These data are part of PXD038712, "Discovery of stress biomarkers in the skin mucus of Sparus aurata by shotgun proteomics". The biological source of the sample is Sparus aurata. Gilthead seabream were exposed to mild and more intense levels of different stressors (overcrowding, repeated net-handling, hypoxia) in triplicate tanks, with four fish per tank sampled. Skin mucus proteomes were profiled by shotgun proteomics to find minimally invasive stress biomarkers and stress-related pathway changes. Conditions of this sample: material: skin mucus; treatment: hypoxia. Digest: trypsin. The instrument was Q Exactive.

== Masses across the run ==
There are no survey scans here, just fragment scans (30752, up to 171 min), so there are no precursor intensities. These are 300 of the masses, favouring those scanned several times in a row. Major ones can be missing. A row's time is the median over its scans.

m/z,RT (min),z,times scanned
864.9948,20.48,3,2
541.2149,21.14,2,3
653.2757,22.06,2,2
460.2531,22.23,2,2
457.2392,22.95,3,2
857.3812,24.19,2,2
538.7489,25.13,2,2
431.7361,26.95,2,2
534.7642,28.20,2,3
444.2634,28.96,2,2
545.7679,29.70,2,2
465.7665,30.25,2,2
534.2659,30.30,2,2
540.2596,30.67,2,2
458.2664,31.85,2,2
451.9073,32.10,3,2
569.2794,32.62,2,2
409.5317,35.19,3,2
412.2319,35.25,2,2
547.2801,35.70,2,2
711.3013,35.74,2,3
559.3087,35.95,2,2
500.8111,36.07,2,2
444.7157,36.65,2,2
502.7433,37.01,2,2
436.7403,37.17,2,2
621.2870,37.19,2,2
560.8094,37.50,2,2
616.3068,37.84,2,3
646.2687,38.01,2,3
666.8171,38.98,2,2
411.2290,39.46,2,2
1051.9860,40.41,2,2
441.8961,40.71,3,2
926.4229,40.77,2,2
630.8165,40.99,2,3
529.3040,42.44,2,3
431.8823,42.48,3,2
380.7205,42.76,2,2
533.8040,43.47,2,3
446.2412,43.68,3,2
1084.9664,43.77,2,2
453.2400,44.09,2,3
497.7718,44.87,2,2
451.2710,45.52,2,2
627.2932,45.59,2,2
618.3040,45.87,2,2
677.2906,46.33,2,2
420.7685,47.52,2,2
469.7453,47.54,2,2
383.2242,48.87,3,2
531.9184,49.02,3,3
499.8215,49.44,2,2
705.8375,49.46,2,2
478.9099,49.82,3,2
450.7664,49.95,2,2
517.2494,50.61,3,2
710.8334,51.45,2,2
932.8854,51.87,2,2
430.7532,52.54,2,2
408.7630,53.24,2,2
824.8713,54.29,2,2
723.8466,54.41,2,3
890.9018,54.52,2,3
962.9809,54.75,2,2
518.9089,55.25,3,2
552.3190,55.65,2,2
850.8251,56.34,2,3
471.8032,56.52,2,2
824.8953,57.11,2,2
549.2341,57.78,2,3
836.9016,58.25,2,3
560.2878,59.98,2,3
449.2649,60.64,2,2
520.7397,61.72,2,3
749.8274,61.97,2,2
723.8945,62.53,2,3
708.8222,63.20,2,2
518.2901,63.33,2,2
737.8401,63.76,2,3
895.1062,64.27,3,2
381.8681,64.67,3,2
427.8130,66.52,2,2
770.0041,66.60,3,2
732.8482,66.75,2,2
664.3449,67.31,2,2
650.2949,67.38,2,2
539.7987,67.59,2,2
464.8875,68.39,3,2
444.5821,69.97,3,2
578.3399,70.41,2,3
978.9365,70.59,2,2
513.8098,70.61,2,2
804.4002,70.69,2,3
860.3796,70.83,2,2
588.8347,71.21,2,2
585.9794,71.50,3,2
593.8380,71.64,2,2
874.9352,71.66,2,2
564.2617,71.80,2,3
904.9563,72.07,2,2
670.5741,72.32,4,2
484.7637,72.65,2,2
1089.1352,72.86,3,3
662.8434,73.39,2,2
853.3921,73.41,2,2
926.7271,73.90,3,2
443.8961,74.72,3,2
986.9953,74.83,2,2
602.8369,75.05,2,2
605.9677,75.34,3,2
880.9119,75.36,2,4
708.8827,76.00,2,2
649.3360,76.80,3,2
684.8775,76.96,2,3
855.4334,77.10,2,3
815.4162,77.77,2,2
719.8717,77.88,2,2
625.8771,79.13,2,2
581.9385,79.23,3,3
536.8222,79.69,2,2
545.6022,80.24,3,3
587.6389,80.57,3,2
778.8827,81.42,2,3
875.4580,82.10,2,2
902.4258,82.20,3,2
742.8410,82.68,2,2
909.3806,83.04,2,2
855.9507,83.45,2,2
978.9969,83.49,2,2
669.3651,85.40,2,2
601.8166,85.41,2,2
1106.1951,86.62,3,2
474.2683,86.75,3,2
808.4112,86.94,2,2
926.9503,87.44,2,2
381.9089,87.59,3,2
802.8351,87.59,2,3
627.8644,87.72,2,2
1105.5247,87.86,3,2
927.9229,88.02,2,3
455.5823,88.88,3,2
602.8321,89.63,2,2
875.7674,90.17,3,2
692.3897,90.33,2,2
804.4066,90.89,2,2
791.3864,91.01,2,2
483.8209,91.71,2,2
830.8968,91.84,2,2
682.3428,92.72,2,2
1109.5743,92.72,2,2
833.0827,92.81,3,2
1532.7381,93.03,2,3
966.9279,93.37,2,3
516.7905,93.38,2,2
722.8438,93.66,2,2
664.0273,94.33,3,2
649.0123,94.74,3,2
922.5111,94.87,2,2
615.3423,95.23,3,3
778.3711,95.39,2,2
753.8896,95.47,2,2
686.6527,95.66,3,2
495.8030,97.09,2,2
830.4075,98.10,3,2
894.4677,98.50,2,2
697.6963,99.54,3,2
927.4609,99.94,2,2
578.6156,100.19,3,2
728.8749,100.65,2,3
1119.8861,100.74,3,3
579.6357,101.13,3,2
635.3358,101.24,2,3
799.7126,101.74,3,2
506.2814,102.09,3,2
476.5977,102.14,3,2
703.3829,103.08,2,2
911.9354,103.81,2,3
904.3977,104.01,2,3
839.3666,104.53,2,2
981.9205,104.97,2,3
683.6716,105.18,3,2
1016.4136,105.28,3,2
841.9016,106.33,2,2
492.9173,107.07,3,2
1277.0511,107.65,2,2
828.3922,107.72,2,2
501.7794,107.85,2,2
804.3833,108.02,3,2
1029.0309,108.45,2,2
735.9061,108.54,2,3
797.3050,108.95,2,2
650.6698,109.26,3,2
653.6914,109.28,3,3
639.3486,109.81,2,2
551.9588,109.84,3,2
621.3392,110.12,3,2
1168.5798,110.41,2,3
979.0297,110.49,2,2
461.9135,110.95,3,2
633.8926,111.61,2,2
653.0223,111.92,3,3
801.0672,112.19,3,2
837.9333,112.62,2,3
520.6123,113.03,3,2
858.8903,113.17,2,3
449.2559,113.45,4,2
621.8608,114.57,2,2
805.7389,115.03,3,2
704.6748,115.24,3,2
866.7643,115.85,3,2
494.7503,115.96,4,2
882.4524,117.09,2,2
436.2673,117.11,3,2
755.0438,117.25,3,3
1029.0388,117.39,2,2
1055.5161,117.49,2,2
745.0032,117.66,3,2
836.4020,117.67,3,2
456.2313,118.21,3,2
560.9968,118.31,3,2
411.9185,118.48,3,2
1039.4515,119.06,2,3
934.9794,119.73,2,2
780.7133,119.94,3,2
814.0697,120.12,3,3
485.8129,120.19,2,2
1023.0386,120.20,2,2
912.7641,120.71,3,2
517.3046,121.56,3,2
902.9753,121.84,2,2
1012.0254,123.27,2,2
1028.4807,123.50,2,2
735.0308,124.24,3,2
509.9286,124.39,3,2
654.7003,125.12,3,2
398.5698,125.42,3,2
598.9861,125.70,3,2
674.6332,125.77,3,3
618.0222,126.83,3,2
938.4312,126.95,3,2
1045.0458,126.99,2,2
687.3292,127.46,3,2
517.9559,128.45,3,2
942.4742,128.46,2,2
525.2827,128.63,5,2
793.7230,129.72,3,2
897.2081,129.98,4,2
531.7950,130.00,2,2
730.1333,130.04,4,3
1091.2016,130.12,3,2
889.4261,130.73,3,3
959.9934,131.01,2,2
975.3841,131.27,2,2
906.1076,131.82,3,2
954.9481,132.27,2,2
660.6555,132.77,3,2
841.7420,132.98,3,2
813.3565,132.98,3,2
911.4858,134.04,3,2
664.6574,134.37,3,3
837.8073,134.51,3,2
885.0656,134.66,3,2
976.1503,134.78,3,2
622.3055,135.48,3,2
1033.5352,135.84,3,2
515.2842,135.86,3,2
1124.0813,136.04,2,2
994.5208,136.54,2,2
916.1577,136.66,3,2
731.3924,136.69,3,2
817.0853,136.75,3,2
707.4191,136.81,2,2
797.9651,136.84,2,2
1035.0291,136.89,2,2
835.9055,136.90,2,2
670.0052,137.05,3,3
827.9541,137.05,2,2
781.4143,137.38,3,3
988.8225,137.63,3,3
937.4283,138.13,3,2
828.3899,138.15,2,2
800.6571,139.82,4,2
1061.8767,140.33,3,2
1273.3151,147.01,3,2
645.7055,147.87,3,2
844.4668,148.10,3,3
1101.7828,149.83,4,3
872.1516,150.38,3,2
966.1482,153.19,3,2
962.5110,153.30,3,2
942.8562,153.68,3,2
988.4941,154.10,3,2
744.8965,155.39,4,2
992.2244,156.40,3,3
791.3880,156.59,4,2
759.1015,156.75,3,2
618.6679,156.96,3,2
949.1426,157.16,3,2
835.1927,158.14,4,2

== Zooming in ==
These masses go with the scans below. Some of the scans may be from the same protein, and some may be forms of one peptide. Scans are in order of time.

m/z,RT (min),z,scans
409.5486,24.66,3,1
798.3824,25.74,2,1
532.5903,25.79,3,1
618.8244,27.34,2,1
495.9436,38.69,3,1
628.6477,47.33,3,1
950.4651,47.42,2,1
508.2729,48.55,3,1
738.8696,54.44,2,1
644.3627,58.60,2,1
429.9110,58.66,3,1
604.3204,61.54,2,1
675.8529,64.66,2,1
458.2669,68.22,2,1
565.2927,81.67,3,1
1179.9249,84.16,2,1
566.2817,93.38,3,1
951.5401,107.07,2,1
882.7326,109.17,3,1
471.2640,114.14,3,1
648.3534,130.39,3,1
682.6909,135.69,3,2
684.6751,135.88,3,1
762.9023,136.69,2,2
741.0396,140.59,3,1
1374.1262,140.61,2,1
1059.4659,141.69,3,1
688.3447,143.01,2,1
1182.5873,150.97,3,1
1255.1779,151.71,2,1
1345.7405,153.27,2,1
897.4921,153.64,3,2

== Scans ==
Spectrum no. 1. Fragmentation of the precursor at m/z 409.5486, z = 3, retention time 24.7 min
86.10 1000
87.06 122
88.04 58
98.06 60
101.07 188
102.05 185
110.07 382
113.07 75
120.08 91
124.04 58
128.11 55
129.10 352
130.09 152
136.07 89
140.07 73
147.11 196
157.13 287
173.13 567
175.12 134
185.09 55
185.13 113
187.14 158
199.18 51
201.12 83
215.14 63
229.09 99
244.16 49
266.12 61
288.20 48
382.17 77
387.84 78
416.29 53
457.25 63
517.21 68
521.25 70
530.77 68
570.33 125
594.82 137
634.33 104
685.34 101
What each peak is: y1 (147.11), y5 (685.34), b2 (201.12), y1-H2O (129.10), y1-NH3 (130.09), a2 (173.13), internal-NN (229.09), Imm-L/I (86.10), Imm-N (87.06), Imm-Q (101.07), Imm-H (110.07)
ID: TVNNIC[Carbamidomethyl]HIQK (90%)
From: THUMP domain containing 3 (THUMPD3, A0A671U1V2)

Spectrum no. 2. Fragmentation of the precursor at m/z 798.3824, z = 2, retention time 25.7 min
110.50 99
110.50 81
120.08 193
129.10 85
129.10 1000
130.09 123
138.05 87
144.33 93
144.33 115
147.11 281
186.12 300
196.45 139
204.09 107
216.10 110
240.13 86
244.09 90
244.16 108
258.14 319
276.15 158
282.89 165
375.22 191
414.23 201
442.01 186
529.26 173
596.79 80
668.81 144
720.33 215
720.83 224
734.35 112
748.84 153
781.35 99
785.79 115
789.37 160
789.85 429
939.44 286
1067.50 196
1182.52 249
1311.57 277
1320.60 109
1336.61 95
What each peak is: y1 (147.11), y2 (276.15), y3 (375.22), y8 (939.44), y9 (1067.50), y10 (1182.52), y11 (1311.57), y12++ (720.33), y13++ (748.84), b4 (414.23), b5 (529.26), b12 (1320.60), y1-NH3 (130.09), y2-H2O (258.14), a2 (129.10), p-H2O++ (789.37), p-NH3++ (789.85), internal-GK (186.12), internal-QS (216.10), internal-DQ (244.09), Imm-F (120.08), y12++ iso1 (720.83)
ID: VGKEDQSSNEFVEK (99%)
From: Sorting nexin-2 (SNX2, A0A671UT52)

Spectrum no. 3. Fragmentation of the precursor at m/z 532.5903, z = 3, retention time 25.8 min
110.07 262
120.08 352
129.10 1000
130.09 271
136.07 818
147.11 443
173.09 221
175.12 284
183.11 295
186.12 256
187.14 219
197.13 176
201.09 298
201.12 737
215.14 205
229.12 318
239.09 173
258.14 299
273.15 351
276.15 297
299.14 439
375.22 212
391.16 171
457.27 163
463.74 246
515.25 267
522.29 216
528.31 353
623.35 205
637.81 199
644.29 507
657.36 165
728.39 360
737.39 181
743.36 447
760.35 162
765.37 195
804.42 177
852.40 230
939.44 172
Same neutral mass as scan 2, at another charge and at about the same time. Shared peaks include that scan's y1, y2, y3 and y8.
What each peak is: y1 (147.11), y2 (276.15), y3 (375.22), y4 (522.29), y6 (765.37), y7 (852.40), y8 (939.44), y1-NH3 (130.09), y2-H2O (258.14), a2 (129.10), internal-NEF (391.16), Imm-F (120.08)
ID: VGKEDQSSNEFVEK (99%)
From: Sorting nexin-2 (SNX2, A0A671UT52)

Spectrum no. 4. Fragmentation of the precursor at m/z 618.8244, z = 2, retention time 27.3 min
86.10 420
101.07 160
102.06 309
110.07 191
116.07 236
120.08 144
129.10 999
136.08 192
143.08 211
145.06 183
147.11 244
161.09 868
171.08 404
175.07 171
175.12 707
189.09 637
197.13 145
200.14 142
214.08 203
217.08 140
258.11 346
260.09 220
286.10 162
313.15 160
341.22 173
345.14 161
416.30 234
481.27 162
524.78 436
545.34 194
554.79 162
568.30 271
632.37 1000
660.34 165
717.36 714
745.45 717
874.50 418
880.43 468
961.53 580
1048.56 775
What each peak is: y1 (175.12), y3 (416.30), y4 (545.34), y5 (632.37), y6 (745.45), y7 (874.50), y8 (961.53), y8++ (481.27), y9 (1048.56), y9++ (524.78), y10++ (568.30), b2 (189.09), b2-H2O (171.08), b3-H2O (258.11), b4-H2O (345.14), a2 (161.09), internal-SS (175.07), internal-SE (217.08), Imm-L/I (86.10), Imm-E (102.06)
ID: TSSSELSELKR (99%)
From: Keratin 99 (LOC115581206, A0A671TU92) (or a close relative)

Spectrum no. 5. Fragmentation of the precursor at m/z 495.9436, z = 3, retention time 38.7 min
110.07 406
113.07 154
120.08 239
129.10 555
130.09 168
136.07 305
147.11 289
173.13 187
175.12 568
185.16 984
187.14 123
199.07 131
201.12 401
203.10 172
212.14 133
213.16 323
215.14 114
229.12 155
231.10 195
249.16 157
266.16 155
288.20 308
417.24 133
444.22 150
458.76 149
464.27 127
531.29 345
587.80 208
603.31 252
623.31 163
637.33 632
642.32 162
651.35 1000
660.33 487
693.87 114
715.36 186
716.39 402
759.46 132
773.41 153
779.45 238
What each peak is: y1 (175.12), y3 (417.24), y5 (651.35), y6 (779.45), y7++ (458.76), y9++ (587.80), y10++ (637.33), y11++ (693.87), b2 (213.16), a2 (185.16), internal-VE-CO (201.12), internal-VE (229.12), internal-HK (266.16), Imm-H (110.07)
ID: VIVEEHKPHIER (99%)
From: Keratin 99 (LOC115581206, A0A671TU92) (or a close relative)

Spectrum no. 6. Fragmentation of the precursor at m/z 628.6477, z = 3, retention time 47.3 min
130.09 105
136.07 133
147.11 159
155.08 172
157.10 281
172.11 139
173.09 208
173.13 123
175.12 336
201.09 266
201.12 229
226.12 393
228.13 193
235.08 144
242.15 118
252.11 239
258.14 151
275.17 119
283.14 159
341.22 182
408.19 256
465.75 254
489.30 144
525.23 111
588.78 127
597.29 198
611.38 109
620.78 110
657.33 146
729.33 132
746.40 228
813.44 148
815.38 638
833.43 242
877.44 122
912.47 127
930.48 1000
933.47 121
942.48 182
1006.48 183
What each peak is: y1 (147.11), y2 (275.17), y4 (489.30), y7 (746.40), y8 (833.43), y9 (930.48), y9++ (465.75), b2 (157.10), b9 (729.33), y1-NH3 (130.09), y2-NH3 (258.14), y9-H2O (912.47), internal-AGP (226.12), internal-GPQ (283.14)
ID: GVMGGQAAGPQPSGAETIQK (90%)
From: General vesicular transport factor p115 (USO1, A0A671WMY0)

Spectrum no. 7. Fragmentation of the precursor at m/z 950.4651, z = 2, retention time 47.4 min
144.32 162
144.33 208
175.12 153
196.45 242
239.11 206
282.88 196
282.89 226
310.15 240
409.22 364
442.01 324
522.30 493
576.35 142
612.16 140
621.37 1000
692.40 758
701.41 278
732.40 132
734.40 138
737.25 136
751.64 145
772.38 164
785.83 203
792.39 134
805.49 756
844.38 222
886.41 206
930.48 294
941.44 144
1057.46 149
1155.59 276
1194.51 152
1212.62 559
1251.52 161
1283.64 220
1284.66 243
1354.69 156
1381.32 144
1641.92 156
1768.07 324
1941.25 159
What each peak is: y9 (930.48), y11 (1155.59), y12 (1212.62), y13 (1283.64), y14 (1354.69), b14-NH3 (1194.51), y13 iso1 (1284.66)
ID: GVM[Oxidation]GGQAAGPQPSGAETIQK (90%)
From: General vesicular transport factor p115 (USO1, A0A671WMY0)

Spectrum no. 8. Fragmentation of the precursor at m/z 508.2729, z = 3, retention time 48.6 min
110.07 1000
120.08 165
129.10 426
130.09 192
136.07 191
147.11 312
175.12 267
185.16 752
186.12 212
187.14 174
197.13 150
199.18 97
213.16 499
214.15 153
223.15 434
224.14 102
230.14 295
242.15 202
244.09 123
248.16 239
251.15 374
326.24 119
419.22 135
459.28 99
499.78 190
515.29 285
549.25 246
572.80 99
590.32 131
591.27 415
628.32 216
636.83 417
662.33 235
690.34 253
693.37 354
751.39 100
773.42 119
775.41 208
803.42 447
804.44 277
What each peak is: y1 (175.12), y3 (459.28), y3++ (230.14), y9++ (515.29), y10++ (572.80), y11++ (636.83), y12++ (693.37), b2 (251.15), a2 (223.15), Imm-H (110.07)
ID: HLQDIGTLADQRR (99%)
From: Importin 7 (IPO7, A0A671WA35)

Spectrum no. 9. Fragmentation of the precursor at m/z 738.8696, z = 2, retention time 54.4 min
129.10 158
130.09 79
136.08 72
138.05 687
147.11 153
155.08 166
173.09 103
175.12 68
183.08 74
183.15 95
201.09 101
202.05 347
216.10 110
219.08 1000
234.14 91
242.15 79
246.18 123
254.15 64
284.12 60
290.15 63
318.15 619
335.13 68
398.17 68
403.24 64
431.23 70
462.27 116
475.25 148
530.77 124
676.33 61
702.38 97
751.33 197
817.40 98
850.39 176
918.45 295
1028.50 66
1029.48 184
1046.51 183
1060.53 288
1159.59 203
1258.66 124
What each peak is: nothing assigned
ID: unidentified

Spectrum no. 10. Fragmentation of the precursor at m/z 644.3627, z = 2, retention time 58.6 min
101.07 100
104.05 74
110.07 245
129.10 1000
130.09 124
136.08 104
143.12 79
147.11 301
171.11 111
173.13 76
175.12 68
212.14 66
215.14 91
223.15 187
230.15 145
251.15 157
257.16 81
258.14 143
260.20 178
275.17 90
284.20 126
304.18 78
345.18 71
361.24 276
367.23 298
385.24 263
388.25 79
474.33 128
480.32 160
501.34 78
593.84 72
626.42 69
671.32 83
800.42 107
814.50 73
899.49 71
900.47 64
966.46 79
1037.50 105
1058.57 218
What each peak is: y1 (147.11), y2 (275.17), y3 (388.25), y4 (501.34), y7 (814.50), y9 (1058.57), y10++ (593.84), b2 (230.15), b3 (345.18), b8 (900.47), y1-H2O (129.10), y1-NH3 (130.09), y2-H2O (257.16), y2-NH3 (258.14), b2-H2O (212.14), Imm-Q (101.07)
ID: TKDEALELIQK (99%)
From: Peptidyl-prolyl cis-trans isomerase (PIN1, A0A671U947)

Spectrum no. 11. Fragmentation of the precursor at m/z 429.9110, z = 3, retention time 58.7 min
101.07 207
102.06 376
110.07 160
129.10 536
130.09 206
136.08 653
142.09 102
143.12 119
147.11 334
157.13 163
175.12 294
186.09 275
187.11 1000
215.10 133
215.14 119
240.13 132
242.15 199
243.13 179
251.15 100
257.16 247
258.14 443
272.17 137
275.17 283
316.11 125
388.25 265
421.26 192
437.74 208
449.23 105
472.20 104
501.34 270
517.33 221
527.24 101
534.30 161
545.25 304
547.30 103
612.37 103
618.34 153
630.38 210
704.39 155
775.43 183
The same neutral mass as scan 10, in a different charge state and at about the same time. The peaks in common include that scan's y1, y2, y3 and y4.
What each peak is: y1 (147.11), y2 (275.17), y3 (388.25), y4 (501.34), y5 (630.38), b5 (545.25), y1-H2O (129.10), y1-NH3 (130.09), y2-H2O (257.16), y2-NH3 (258.14), y5-H2O (612.37), b5-H2O (527.24), internal-DEA (316.11), Imm-Q (101.07), Imm-E (102.06)
ID: TKDEALELIQK (99%)
From: Peptidyl-prolyl cis-trans isomerase (PIN1, A0A671U947)

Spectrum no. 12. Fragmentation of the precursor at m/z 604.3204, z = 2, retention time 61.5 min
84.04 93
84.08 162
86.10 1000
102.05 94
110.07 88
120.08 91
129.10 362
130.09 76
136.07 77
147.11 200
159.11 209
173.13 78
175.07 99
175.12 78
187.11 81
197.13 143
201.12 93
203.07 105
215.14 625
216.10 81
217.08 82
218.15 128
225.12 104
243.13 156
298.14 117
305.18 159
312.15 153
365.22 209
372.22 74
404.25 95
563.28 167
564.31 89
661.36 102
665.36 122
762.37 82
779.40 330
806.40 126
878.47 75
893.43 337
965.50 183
What each peak is: y1 (147.11), y2 (218.15), y3 (365.22), y5 (564.31), y6 (665.36), y7 (779.40), y8 (878.47), y9 (965.50), b2 (243.13), y1-H2O (129.10), y1-NH3 (130.09), y2-NH3 (201.12), y7-NH3 (762.37), b2-H2O (225.12), b3-H2O (312.15), a1 (102.05), a2 (215.14), internal-SV-CO (159.11), internal-SV (187.11), internal-NT (216.10), Imm-E-H2O (84.04), Imm-K-NH3 (84.08), Imm-L/I (86.10), Imm-F (120.08)
ID: ELSVNTAQFAK (99%)
From: Sorting nexin-2 (SNX2, A0A671UT52)
Probably mixed in: DSLSC[Carbamidomethyl]EIVSAK/2 at m/z 604.79, with b2 (203.07), y3 (305.18), y4 (404.25), y7 (806.40), y8 (893.43)

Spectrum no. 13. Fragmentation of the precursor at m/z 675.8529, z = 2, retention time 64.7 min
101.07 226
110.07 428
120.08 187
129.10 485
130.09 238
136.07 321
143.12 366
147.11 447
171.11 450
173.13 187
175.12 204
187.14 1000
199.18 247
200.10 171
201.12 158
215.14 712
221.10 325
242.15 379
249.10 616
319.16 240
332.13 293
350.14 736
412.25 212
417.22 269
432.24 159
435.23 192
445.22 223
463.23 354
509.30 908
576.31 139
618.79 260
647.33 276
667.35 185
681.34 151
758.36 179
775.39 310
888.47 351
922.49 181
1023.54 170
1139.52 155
What each peak is: y1 (147.11), y3 (319.16), y4 (432.24), y6 (647.33), y7 (775.39), y8 (888.47), b2 (249.10), b3 (350.14), b4 (463.23), b5 (576.31), y1-H2O (129.10), y1-NH3 (130.09), y7-NH3 (758.36), b3-H2O (332.13), b4-H2O (445.22), a2 (221.10), a4 (435.23), internal-LG-CO (143.12), internal-LG (171.11), internal-LQ (242.15), Imm-Q (101.07), Imm-H (110.07)
ID: [Gln->pyro-Glu]-QHTLLQSQLGDK (99%)
From: General vesicular transport factor p115 (USO1, A0A671WMY0)
Probably mixed in: TLLTGENIPPPAK/2 at m/z 675.89, with b2 (215.14), y4 (412.25), y5 (509.30), y9 (922.49), y10 (1023.54)

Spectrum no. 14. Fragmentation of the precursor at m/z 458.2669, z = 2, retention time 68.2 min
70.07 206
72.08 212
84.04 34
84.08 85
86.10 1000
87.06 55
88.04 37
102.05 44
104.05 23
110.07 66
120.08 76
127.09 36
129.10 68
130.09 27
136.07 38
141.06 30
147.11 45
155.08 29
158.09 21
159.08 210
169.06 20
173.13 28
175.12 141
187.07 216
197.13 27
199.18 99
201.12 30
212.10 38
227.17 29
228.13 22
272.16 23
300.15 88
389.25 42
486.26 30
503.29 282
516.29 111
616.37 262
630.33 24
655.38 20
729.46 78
What each peak is: y1 (175.12), y3 (389.25), y4 (503.29), y5 (616.37), y6 (729.46), b2 (187.07), b3 (300.15), y1-NH3 (158.09), y4-NH3 (486.26), b2-H2O (169.06), a1 (88.04), a2 (159.08), a3 (272.16), internal-LI-CO (199.18), internal-LI (227.17), internal-IN (228.13), Imm-L/I (86.10), Imm-N (87.06)
ID: DALINTLR (99%)
From: General vesicular transport factor p115 (USO1, A0A671WMY0)

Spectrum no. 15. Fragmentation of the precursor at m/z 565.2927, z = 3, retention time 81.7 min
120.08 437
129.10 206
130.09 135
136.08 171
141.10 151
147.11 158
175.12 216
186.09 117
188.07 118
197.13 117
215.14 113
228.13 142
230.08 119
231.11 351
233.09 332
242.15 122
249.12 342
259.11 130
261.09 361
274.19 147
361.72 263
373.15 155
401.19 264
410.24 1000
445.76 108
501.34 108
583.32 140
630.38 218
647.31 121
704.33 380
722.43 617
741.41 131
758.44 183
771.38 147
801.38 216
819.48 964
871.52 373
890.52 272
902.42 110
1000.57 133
What each peak is: y1 (175.12), y6 (722.43), y6++ (361.72), y7 (819.48), y7++ (410.24), y8 (890.52), y8++ (445.76), b2-H2O (259.11), b3-H2O (373.15), a2 (249.12), internal-GQ (186.09), internal-ND (230.08), internal-QI (242.15), Imm-F (120.08)
ID: EFNDGQIAPPSHLIR (90%)
From: Tumor protein 63 (p63) (TP63, A0A671UWB9)

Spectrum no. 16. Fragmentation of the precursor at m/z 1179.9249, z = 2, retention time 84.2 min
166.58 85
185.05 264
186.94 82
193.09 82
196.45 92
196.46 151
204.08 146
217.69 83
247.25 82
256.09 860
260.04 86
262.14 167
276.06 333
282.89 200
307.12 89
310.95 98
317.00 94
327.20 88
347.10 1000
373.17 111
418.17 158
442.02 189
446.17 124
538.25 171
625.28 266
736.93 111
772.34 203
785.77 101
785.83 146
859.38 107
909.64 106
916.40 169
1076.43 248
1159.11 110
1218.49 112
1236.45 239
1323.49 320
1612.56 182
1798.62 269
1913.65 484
What each peak is: y2 (262.14), y4 (538.25), y5 (625.28), y6 (772.34), y7 (859.38), y8 (916.40), y9 (1076.43), y10 (1236.45), y11 (1323.49), y13 (1612.56), y15 (1798.62), y16 (1913.65), b2 (276.06), b3 (347.10), b4 (446.17), y3-H2O (373.17), a4 (418.17)
ID: DC[Carbamidomethyl]AVDGEC[Carbamidomethyl]ESC[Carbamidomethyl]C[Carbamidomethyl]GSFSFEDK (90%)
From: Dipeptidyl peptidase 3 (DPP3, A0A671VN76)

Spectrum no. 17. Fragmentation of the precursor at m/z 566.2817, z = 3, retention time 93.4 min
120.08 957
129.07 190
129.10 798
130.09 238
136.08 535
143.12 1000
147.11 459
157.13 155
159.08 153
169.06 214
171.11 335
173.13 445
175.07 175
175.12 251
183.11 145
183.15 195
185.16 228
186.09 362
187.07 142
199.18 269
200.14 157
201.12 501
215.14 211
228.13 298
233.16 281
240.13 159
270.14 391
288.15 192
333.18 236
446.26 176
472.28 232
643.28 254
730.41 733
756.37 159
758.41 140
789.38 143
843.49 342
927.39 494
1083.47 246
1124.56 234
What each peak is: y1 (147.11), y10 (1124.56), y13++ (756.37), b2 (186.09), y1-H2O (129.10), y1-NH3 (130.09), b2-NH3 (169.06), Imm-F (120.08)
ID: GQMQKPFEDASFALK (60%)
From: Peptidyl-prolyl cis-trans isomerase (PIN1, A0A671U947), if the peptide is right
Probably mixed in: SSLINAVIGEK/2 at m/z 565.82, with b2 (175.07), b3 (288.15), y3 (333.18), y4 (446.26), y7 (730.41), y8 (843.49)

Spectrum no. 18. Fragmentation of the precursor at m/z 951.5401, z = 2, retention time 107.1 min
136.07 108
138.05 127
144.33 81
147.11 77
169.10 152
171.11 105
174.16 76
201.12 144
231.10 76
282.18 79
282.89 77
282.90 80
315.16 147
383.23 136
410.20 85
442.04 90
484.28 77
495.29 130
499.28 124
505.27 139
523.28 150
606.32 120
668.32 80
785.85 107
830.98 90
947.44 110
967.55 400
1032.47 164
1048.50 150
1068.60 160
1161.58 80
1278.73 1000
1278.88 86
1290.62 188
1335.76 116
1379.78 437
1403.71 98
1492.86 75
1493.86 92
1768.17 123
What each peak is: y9 (967.55), y9++ (484.28), y10 (1068.60), y12 (1278.73), y13 (1379.78), y14 (1492.86), y16++ (830.98), b5 (410.20), b6 (523.28), b6-H2O (505.27), b7-H2O (606.32), a6 (495.29), internal-PA (169.10), internal-PAI (282.18), internal-PAIT (383.23), y14 iso1 (1493.86)
ID: GPSPAITPITPPTSVITPR (90%)
From: Sorting nexin-2 (SNX2, A0A671UT52)

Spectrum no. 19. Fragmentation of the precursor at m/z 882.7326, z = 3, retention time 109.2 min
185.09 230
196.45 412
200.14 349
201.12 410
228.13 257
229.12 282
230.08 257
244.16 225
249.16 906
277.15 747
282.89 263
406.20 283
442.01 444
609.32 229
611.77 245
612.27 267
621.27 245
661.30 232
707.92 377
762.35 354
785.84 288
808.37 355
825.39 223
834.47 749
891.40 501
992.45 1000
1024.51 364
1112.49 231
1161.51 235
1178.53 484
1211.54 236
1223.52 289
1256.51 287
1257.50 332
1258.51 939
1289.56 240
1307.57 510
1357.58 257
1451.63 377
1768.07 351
What each peak is: y7 (762.35), y8 (891.40), y9 (992.45), y10 (1178.53), y11 (1307.57), b2 (228.13), b7 (825.39), y2-NH3 (201.12), y10-NH3 (1161.51), y11-H2O (1289.56), b7-NH3 (808.37), b10-NH3 (1223.52), b10-H2O++ (611.77), b11-H2O++ (661.30), b12-NH3 (1451.63), a2 (200.14), internal-VE (229.12), internal-DN (230.08), b10-H2O++ iso1 (612.27)
ID: QVFQHNAWDNVEWTEEQEASAK (90%)
From: Methyltransferase 2A, methylcytidine (METTL2B, A0A671WG08)

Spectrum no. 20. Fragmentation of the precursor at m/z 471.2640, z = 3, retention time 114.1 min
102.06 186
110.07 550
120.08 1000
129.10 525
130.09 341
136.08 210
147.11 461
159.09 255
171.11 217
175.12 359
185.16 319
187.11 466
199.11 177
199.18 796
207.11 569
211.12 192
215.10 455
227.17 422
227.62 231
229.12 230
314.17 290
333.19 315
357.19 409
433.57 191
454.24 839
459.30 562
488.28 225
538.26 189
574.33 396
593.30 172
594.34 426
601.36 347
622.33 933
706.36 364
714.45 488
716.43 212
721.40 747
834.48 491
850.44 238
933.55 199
What each peak is: y1 (147.11), y2 (333.19), y10+++ (433.57), y1-H2O (129.10), y1-NH3 (130.09), Imm-E (102.06), Imm-H (110.07), Imm-F (120.08), Imm-W (159.09)
ID: IPTEFQHIIWK (60%)
From: Tumor protein 63 (p63) (TP63, A0A671UWB9), if the peptide is right

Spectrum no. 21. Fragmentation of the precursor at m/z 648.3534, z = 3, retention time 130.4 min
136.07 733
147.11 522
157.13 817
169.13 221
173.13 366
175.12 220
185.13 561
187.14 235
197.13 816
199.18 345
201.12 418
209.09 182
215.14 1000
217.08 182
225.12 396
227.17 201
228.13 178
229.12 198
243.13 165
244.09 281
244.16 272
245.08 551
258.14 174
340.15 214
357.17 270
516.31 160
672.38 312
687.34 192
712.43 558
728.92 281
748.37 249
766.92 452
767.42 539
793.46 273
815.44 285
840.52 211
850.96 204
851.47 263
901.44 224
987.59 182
What each peak is: y1 (147.11), y5 (516.31), y7 (712.43), y8 (840.52), y9 (987.59), y12++ (672.38), y13++ (728.92), y15++ (850.96), b2 (243.13), y2-NH3 (258.14), b2-H2O (225.12), b3-H2O (340.15), a2 (215.14), internal-ELN (357.17), y15++ iso1 (851.47)
ID: ELDELNELFKPVVAAQK (99%)
From: Zinc finger CCCH domain-containing protein 15 (ZC3H15, A0A671VK79)

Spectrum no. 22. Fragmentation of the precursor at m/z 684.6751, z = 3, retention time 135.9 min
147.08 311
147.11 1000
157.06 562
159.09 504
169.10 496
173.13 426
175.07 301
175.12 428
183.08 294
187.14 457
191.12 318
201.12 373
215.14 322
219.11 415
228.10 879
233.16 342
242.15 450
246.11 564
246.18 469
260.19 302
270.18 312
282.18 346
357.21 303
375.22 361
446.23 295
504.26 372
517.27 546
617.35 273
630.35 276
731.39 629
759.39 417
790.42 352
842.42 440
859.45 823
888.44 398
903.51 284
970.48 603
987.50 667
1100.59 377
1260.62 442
What each peak is: y1 (147.11), y2 (246.18), y3 (375.22), y4 (504.26), y5 (617.35), y6 (731.39), y7 (859.45), y8 (987.50), y9 (1100.59), y10 (1260.62), b2 (175.07), b3 (246.11), y3-H2O (357.21), y7-NH3 (842.42), y8-NH3 (970.48), b2-H2O (157.06), b3-H2O (228.10), a2 (147.08), internal-SI-CO (173.13), internal-AF-CO (191.12), internal-SI (201.12), internal-AF (219.11), internal-IQ (242.15)
ID: SSAFASIQC[Carbamidomethyl]LQQNLEEVK (99%)
From: Keratin 99 (LOC115581206, A0A671TU92) (or a close relative)

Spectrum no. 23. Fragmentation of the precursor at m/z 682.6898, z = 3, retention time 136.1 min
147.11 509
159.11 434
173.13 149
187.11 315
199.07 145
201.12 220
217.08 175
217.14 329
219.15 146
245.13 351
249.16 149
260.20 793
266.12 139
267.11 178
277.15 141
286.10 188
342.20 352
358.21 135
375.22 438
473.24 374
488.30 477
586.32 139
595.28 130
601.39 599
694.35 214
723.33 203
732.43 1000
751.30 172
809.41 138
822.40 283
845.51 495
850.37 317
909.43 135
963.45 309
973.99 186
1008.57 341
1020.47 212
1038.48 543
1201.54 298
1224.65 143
What each peak is: y1 (147.11), y2 (260.20), y3 (375.22), y4 (488.30), y5 (601.39), y6 (732.43), y7 (845.51), y8 (1008.57), y10 (1224.65), y13++ (809.41), y16++ (973.99), b2 (187.11), b6 (694.35), b7 (822.40), b8 (909.43), b9 (1038.48), b10 (1201.54), b12++ (723.33), b9-H2O (1020.47), a2 (159.11), internal-SI-CO (173.13), internal-SE-H2O (199.07), internal-SI (201.12), internal-SE (217.08), internal-LM-CO (217.14), internal-LM (245.13), internal-YL-CO (249.16), internal-HQ (266.12), internal-EH (267.11), internal-YL (277.15), internal-LLD (342.20), internal-LML (358.21), internal-MLLD (473.24)
ID: VSIEHQQSEYLMLLDIK (99%)
From: Keratin 99 (LOC115581206, A0A671TU92) (or a close relative)

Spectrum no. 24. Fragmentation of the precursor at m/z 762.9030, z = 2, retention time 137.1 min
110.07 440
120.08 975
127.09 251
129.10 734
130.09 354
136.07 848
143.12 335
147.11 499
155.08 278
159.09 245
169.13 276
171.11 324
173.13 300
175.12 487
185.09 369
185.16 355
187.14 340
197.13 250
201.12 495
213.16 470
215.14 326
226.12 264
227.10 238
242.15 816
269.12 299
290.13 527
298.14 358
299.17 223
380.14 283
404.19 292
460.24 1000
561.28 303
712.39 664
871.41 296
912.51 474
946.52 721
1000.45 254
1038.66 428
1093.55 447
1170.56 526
What each peak is: y1 (147.11), y4 (460.24), y5 (561.28), y7 (871.41), y8 (1000.45), y10 (1170.56), b3 (242.15), y1-H2O (129.10), y1-NH3 (130.09), Imm-F (120.08), Imm-Y (136.07)
ID: AGLLGLEFYTPESK (99%)
From: Dipeptidyl peptidase 3 (DPP3, A0A671VN76)

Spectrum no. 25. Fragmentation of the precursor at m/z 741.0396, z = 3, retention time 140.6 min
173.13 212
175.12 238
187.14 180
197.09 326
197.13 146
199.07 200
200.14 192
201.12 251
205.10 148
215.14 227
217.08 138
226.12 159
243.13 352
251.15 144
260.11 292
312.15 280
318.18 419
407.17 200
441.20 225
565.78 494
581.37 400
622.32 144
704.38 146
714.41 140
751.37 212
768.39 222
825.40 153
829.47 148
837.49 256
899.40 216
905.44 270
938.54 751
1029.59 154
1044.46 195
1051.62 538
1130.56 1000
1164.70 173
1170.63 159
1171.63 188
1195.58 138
What each peak is: y1 (175.12), y6 (768.39), y7 (905.44), y9 (1130.56), y9++ (565.78), y10++ (622.32), y13++ (825.40), b2 (217.08), b2-H2O (199.07), b3-H2O (312.15), b4-H2O (441.20), internal-MQF (407.17)
ID: ESLELMQFLPQHTIESYR (90%)
From: Tumor protein 63 (p63) (TP63, A0A671UWB9)

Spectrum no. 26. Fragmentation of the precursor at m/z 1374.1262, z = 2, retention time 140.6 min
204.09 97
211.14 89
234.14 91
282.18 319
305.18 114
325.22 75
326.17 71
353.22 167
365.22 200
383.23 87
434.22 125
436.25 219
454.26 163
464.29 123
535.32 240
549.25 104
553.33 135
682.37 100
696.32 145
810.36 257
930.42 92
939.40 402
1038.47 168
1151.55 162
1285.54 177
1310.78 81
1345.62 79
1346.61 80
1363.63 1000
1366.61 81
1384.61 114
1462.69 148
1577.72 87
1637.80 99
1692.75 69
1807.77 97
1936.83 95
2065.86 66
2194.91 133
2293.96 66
What each peak is: y2 (234.14), y3 (305.18), y4 (434.22), y5 (549.25), y6 (696.32), y7 (810.36), y8 (939.40), y9 (1038.47), y10 (1151.55), y12 (1363.63), y13 (1462.69), y14 (1577.72), y15 (1692.75), y16 (1807.77), y17 (1936.83), y18 (2065.86), y19 (2194.91), y20 (2293.96), b3 (282.18), b4 (353.22), b5 (454.26), b6 (553.33), b7 (682.37), b12 (1285.54), b13 (1384.61), y12-H2O (1345.62), y12-NH3 (1346.61), b5-H2O (436.25), b6-H2O (535.32), b13-H2O (1366.61), a4 (325.22), internal-PI (211.14), internal-PDL (326.17), internal-PIAT (383.23)
ID: APIATVEEEDDDVPDLVENFDEASK (99%)
From: Transcription factor BTF3 (BTF3, A0A671VZR6)

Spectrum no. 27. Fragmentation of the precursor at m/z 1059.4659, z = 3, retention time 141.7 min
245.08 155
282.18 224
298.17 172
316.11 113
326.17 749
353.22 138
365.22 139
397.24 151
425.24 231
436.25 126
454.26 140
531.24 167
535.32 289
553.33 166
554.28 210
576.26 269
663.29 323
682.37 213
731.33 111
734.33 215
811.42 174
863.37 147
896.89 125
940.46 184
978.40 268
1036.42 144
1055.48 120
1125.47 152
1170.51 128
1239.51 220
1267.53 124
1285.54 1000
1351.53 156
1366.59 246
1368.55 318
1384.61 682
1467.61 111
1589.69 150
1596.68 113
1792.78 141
Compared with scan 26, the neutral mass is about 429.14 Da heavier. Shared peaks include scan 26's b3, b4, b5, b6, b7, b12 and b13. Shifted by that mass: that scan's y2 to 663.29 (y6 here), y3 to 734.33 (y7 here), y4 to 863.37 (y8 here), y5 to 978.40 (y9 here), y6 to 1125.47 (y10 here).
What each peak is: y5 (576.26), y6 (663.29), y7 (734.33), y8 (863.37), y9 (978.40), y10 (1125.47), y11 (1239.51), y12 (1368.55), y13 (1467.61), y16 (1792.78), y16++ (896.89), b3 (282.18), b4 (353.22), b5 (454.26), b6 (553.33), b7 (682.37), b8 (811.42), b9 (940.46), b10 (1055.48), b11 (1170.51), b12 (1285.54), b13 (1384.61), b15 (1596.68), y3-NH3 (316.11), y12-NH3 (1351.53), b5-H2O (436.25), b6-H2O (535.32), b12-H2O (1267.53), b13-H2O (1366.59), internal-ED (245.08), internal-PDL (326.17), internal-VPDL (425.24), internal-PDLVE (554.28)
ID: APIATVEEEDDDVPDLVENFDEASKDEAN (99%)
From: Transcription factor BTF3 (BTF3, A0A671VZR6)

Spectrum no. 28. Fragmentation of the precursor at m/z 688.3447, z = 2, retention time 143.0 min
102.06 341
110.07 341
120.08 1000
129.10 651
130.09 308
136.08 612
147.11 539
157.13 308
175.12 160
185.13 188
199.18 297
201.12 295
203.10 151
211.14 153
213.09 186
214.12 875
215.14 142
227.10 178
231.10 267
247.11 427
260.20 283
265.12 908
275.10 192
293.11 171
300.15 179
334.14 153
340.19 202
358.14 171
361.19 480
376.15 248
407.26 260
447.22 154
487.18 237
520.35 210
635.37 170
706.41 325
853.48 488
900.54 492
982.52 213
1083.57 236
What each peak is: y1 (147.11), y2 (260.20), y3 (407.26), y4 (520.35), y5 (635.37), y6 (706.41), y7 (853.48), y8 (982.52), y9 (1083.57), b2 (293.11), y1-H2O (129.10), y1-NH3 (130.09), b2-H2O (275.10), b3-H2O (376.15), a1 (102.06), a2 (265.12), internal-TE-CO (203.10), internal-TE-H2O (213.09), internal-TE (231.10), internal-ADL (300.15), internal-FAD (334.14), internal-FADL (447.22), Imm-F (120.08), Imm-Y (136.08)
ID: EYTEFADLFLK (99%)
From: Importin 7 (IPO7, A0A671WA35)

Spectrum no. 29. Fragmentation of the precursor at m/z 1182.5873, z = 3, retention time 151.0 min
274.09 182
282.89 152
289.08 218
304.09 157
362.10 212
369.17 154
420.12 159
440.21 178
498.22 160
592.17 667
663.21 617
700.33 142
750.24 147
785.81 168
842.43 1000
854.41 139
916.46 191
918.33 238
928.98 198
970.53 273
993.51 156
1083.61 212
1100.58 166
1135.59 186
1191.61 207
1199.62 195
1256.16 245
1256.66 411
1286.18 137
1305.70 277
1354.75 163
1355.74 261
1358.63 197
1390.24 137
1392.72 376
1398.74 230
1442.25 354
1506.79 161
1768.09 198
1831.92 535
What each peak is: y7 (842.43), y8 (970.53), y9 (1083.61), y12 (1354.75), y17++ (928.98), y21++ (1135.59), y22++ (1199.62), y23++ (1256.16), y24++ (1305.70), y26++ (1398.74), b2 (289.08), b3 (420.12), b5 (592.17), b6 (663.21), b7 (750.24), y26-NH3++ (1390.24), b9-H2O (918.33), internal-MDG (304.09), internal-DMD (362.10), y23++ iso1 (1256.66)
ID: [Acetyl]-MDMDGASSVVLQALTQATSQDTAVLKPAEEQLR (90%)
From: Importin-11 (IPO11, A0A671TII7)

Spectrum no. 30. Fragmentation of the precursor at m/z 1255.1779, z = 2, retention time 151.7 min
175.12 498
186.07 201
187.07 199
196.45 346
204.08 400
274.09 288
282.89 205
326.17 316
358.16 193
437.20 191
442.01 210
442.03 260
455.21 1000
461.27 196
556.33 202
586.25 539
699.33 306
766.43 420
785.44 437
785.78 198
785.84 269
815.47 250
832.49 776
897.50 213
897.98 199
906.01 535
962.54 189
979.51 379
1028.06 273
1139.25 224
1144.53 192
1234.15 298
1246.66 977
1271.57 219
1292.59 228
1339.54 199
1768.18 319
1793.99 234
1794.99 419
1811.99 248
What each peak is: y1 (175.12), y7 (832.49), y17++ (906.01), y18++ (962.54), y19++ (1028.06), b3 (326.17), b4 (455.21), b5 (586.25), b6 (699.33), y7-NH3 (815.47), y17-NH3 (1793.99), b4-H2O (437.20), p-NH3++ (1246.66), internal-AD (187.07), y17-NH3 iso1 (1794.99)
ID: [Gln->pyro-Glu]-QLTEMLPGILNQLGADSLTSLRR (90%)
From: Transcription factor BTF3 (BTF3, A0A671VZR6)

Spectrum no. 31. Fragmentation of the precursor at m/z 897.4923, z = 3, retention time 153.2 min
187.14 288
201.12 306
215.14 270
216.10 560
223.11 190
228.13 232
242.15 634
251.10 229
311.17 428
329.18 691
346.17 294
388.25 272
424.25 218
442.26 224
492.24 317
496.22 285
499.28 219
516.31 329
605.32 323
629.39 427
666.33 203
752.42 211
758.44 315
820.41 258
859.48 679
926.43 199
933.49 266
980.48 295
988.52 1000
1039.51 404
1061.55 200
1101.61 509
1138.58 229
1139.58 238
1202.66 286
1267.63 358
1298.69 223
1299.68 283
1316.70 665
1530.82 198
What each peak is: y3 (388.25), y4 (516.31), y5 (629.39), y6 (758.44), y7 (859.48), y8 (988.52), y9 (1101.61), y10 (1202.66), y11 (1316.70), y13 (1530.82), b2 (251.10), b4 (492.24), b5 (605.32), b7 (820.41), b8 (933.49), b9 (1061.55), y4-NH3 (499.28), y11-H2O (1298.69), y11-NH3 (1299.68), b3-H2O (346.17), a2 (223.11), internal-TI-CO (187.14), internal-SL (201.12), internal-TI (215.14), internal-SQ (216.10), internal-QV (228.13), internal-LQ (242.15), internal-SLQ-H2O (311.17), internal-SLQ (329.18), internal-SLQL (442.26)
ID: YSLQLSQLQVTINTLETELQQLK (99%)
From: Keratin 99 (LOC115581206, A0A671TU92) (or a close relative)
Probably mixed in: FEALAAHDALVELSGALNTVAVSMMK/3 at m/z 896.80, with y4 (496.22), y6 (666.33), b9 (926.43), y9 (980.48), b10 (1039.51), b11 (1138.58), b12 (1267.63)

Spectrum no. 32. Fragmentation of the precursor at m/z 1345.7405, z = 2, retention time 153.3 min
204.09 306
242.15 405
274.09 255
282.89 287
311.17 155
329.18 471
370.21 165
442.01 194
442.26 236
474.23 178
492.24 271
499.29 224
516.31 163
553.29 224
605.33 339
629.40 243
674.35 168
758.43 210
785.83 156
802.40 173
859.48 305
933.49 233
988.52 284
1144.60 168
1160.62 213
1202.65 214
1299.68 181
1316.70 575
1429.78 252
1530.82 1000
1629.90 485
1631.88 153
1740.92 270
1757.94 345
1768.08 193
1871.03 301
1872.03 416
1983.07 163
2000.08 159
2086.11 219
Same neutral mass as scan 31, in a different charge state and at about the same time. The peaks in common include scan 31's y4, y5, y6, y7, y8, y10, y11 and y13.
What each peak is: y4 (516.31), y5 (629.40), y6 (758.43), y7 (859.48), y8 (988.52), y10 (1202.65), y11 (1316.70), y12 (1429.78), y13 (1530.82), y14 (1629.90), y15 (1757.94), y16 (1871.03), y18 (2086.11), b4 (492.24), b5 (605.33), b8 (933.49), b10 (1160.62), y4-NH3 (499.29), y11-NH3 (1299.68), y15-NH3 (1740.92), b4-H2O (474.23), b6-H2O (674.35), b7-H2O (802.40), internal-LQ (242.15), internal-SLQ-H2O (311.17), internal-SLQ (329.18), internal-QLQ (370.21), internal-SLQL (442.26), y16 iso1 (1872.03)
ID: YSLQLSQLQVTINTLETELQQLK (99%)
From: Keratin 99 (LOC115581206, A0A671TU92) (or a close relative)

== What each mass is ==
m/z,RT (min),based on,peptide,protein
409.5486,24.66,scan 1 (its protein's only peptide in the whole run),TVNNIC[Carbamidomethyl]HIQK,THUMPD3 (rests on one peptide)
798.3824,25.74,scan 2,VGKEDQSSNEFVEK,SNX2
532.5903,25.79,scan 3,VGKEDQSSNEFVEK,SNX2
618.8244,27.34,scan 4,TSSSELSELKR,Keratin 99 (A0A671TU92) (or a close relative)
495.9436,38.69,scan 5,VIVEEHKPHIER,Keratin 99 (A0A671TU92) (or a close relative)
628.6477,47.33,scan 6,GVMGGQAAGPQPSGAETIQK,USO1
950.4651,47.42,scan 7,GVM[Oxidation]GGQAAGPQPSGAETIQK,USO1
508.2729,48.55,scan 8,HLQDIGTLADQRR,IPO7
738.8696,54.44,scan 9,unlabelled,-
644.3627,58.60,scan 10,TKDEALELIQK,PIN1
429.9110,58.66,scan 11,TKDEALELIQK,PIN1
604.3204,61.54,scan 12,ELSVNTAQFAK,SNX2
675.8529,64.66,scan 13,[Gln->pyro-Glu]-QHTLLQSQLGDK,USO1
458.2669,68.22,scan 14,DALINTLR,USO1
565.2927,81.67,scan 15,EFNDGQIAPPSHLIR,TP63
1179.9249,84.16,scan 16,DC[Carbamidomethyl]AVDGEC[Carbamidomethyl]ESC[Carbamidomethyl]C[Carbamidomethyl]GSFSFEDK,DPP3
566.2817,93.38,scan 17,GQMQKPFEDASFALK (uncertain),"PIN1, if the peptide is right"
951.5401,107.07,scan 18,GPSPAITPITPPTSVITPR,SNX2
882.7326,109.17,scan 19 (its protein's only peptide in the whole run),QVFQHNAWDNVEWTEEQEASAK,METTL2B (rests on one peptide)
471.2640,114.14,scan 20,IPTEFQHIIWK (uncertain),"TP63, if the peptide is right"
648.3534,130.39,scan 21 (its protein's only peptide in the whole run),ELDELNELFKPVVAAQK,ZC3H15 (rests on one peptide)
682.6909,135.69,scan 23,VSIEHQQSEYLMLLDIK,Keratin 99 (A0A671TU92) (or a close relative)
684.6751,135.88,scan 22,SSAFASIQC[Carbamidomethyl]LQQNLEEVK,Keratin 99 (A0A671TU92) (or a close relative)
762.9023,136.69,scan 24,AGLLGLEFYTPESK,DPP3
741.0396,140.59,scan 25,ESLELMQFLPQHTIESYR,TP63
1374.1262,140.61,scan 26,APIATVEEEDDDVPDLVENFDEASK,BTF3
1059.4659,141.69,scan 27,APIATVEEEDDDVPDLVENFDEASKDEAN,BTF3
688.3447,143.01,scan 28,EYTEFADLFLK,IPO7
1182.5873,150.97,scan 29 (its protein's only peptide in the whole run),[Acetyl]-MDMDGASSVVLQALTQATSQDTAVLKPAEEQLR,IPO11 (rests on one peptide)
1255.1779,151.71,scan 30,[Gln->pyro-Glu]-QLTEMLPGILNQLGADSLTSLRR,BTF3
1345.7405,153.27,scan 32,YSLQLSQLQVTINTLETELQQLK,Keratin 99 (A0A671TU92) (or a close relative)
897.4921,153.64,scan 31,YSLQLSQLQVTINTLETELQQLK,Keratin 99 (A0A671TU92) (or a close relative)

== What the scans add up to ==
- Scans 2, 3, 12 and 18: 3 peptides of Sorting nexin-2 (SNX2, A0A671UT52). These scans cover residues 86-104, 211-224 and 326-336 of its 513 residues.
- Scans 4, 5, 22, 23, 31 and 32: 5 peptides of Keratin 99 (LOC115581206, A0A671TU92). These scans cover residues 378-388, 398-415, 418-457 and 486-497 of its 524 residues.
- Scans 6, 7, 13 and 14: 3 peptides of General vesicular transport factor p115 (USO1, A0A671WMY0). These scans cover residues 6-25 and 762-781 of its 967 residues.
- Scans 8 and 28: 2 peptides of Importin 7 (IPO7, A0A671WA35). These scans cover residues 284-294 and 992-1004 of its 1051 residues.
- Scans 15 and 25: 2 peptides of Tumor protein 63 (p63) (TP63, A0A671UWB9). These scans cover residues 251-265 and 418-435 of its 670 residues. Scan 20 may belong here too.
- Scans 16 and 24: 2 peptides of Dipeptidyl peptidase 3 (DPP3, A0A671VN76). These scans cover residues 196-215 and 521-534 of its 699 residues.
- Scans 26, 27 and 30: 3 peptides of Transcription factor BTF3 (BTF3, A0A671VZR6). These scans cover residues 141-163 and 177-205 of its 205 residues.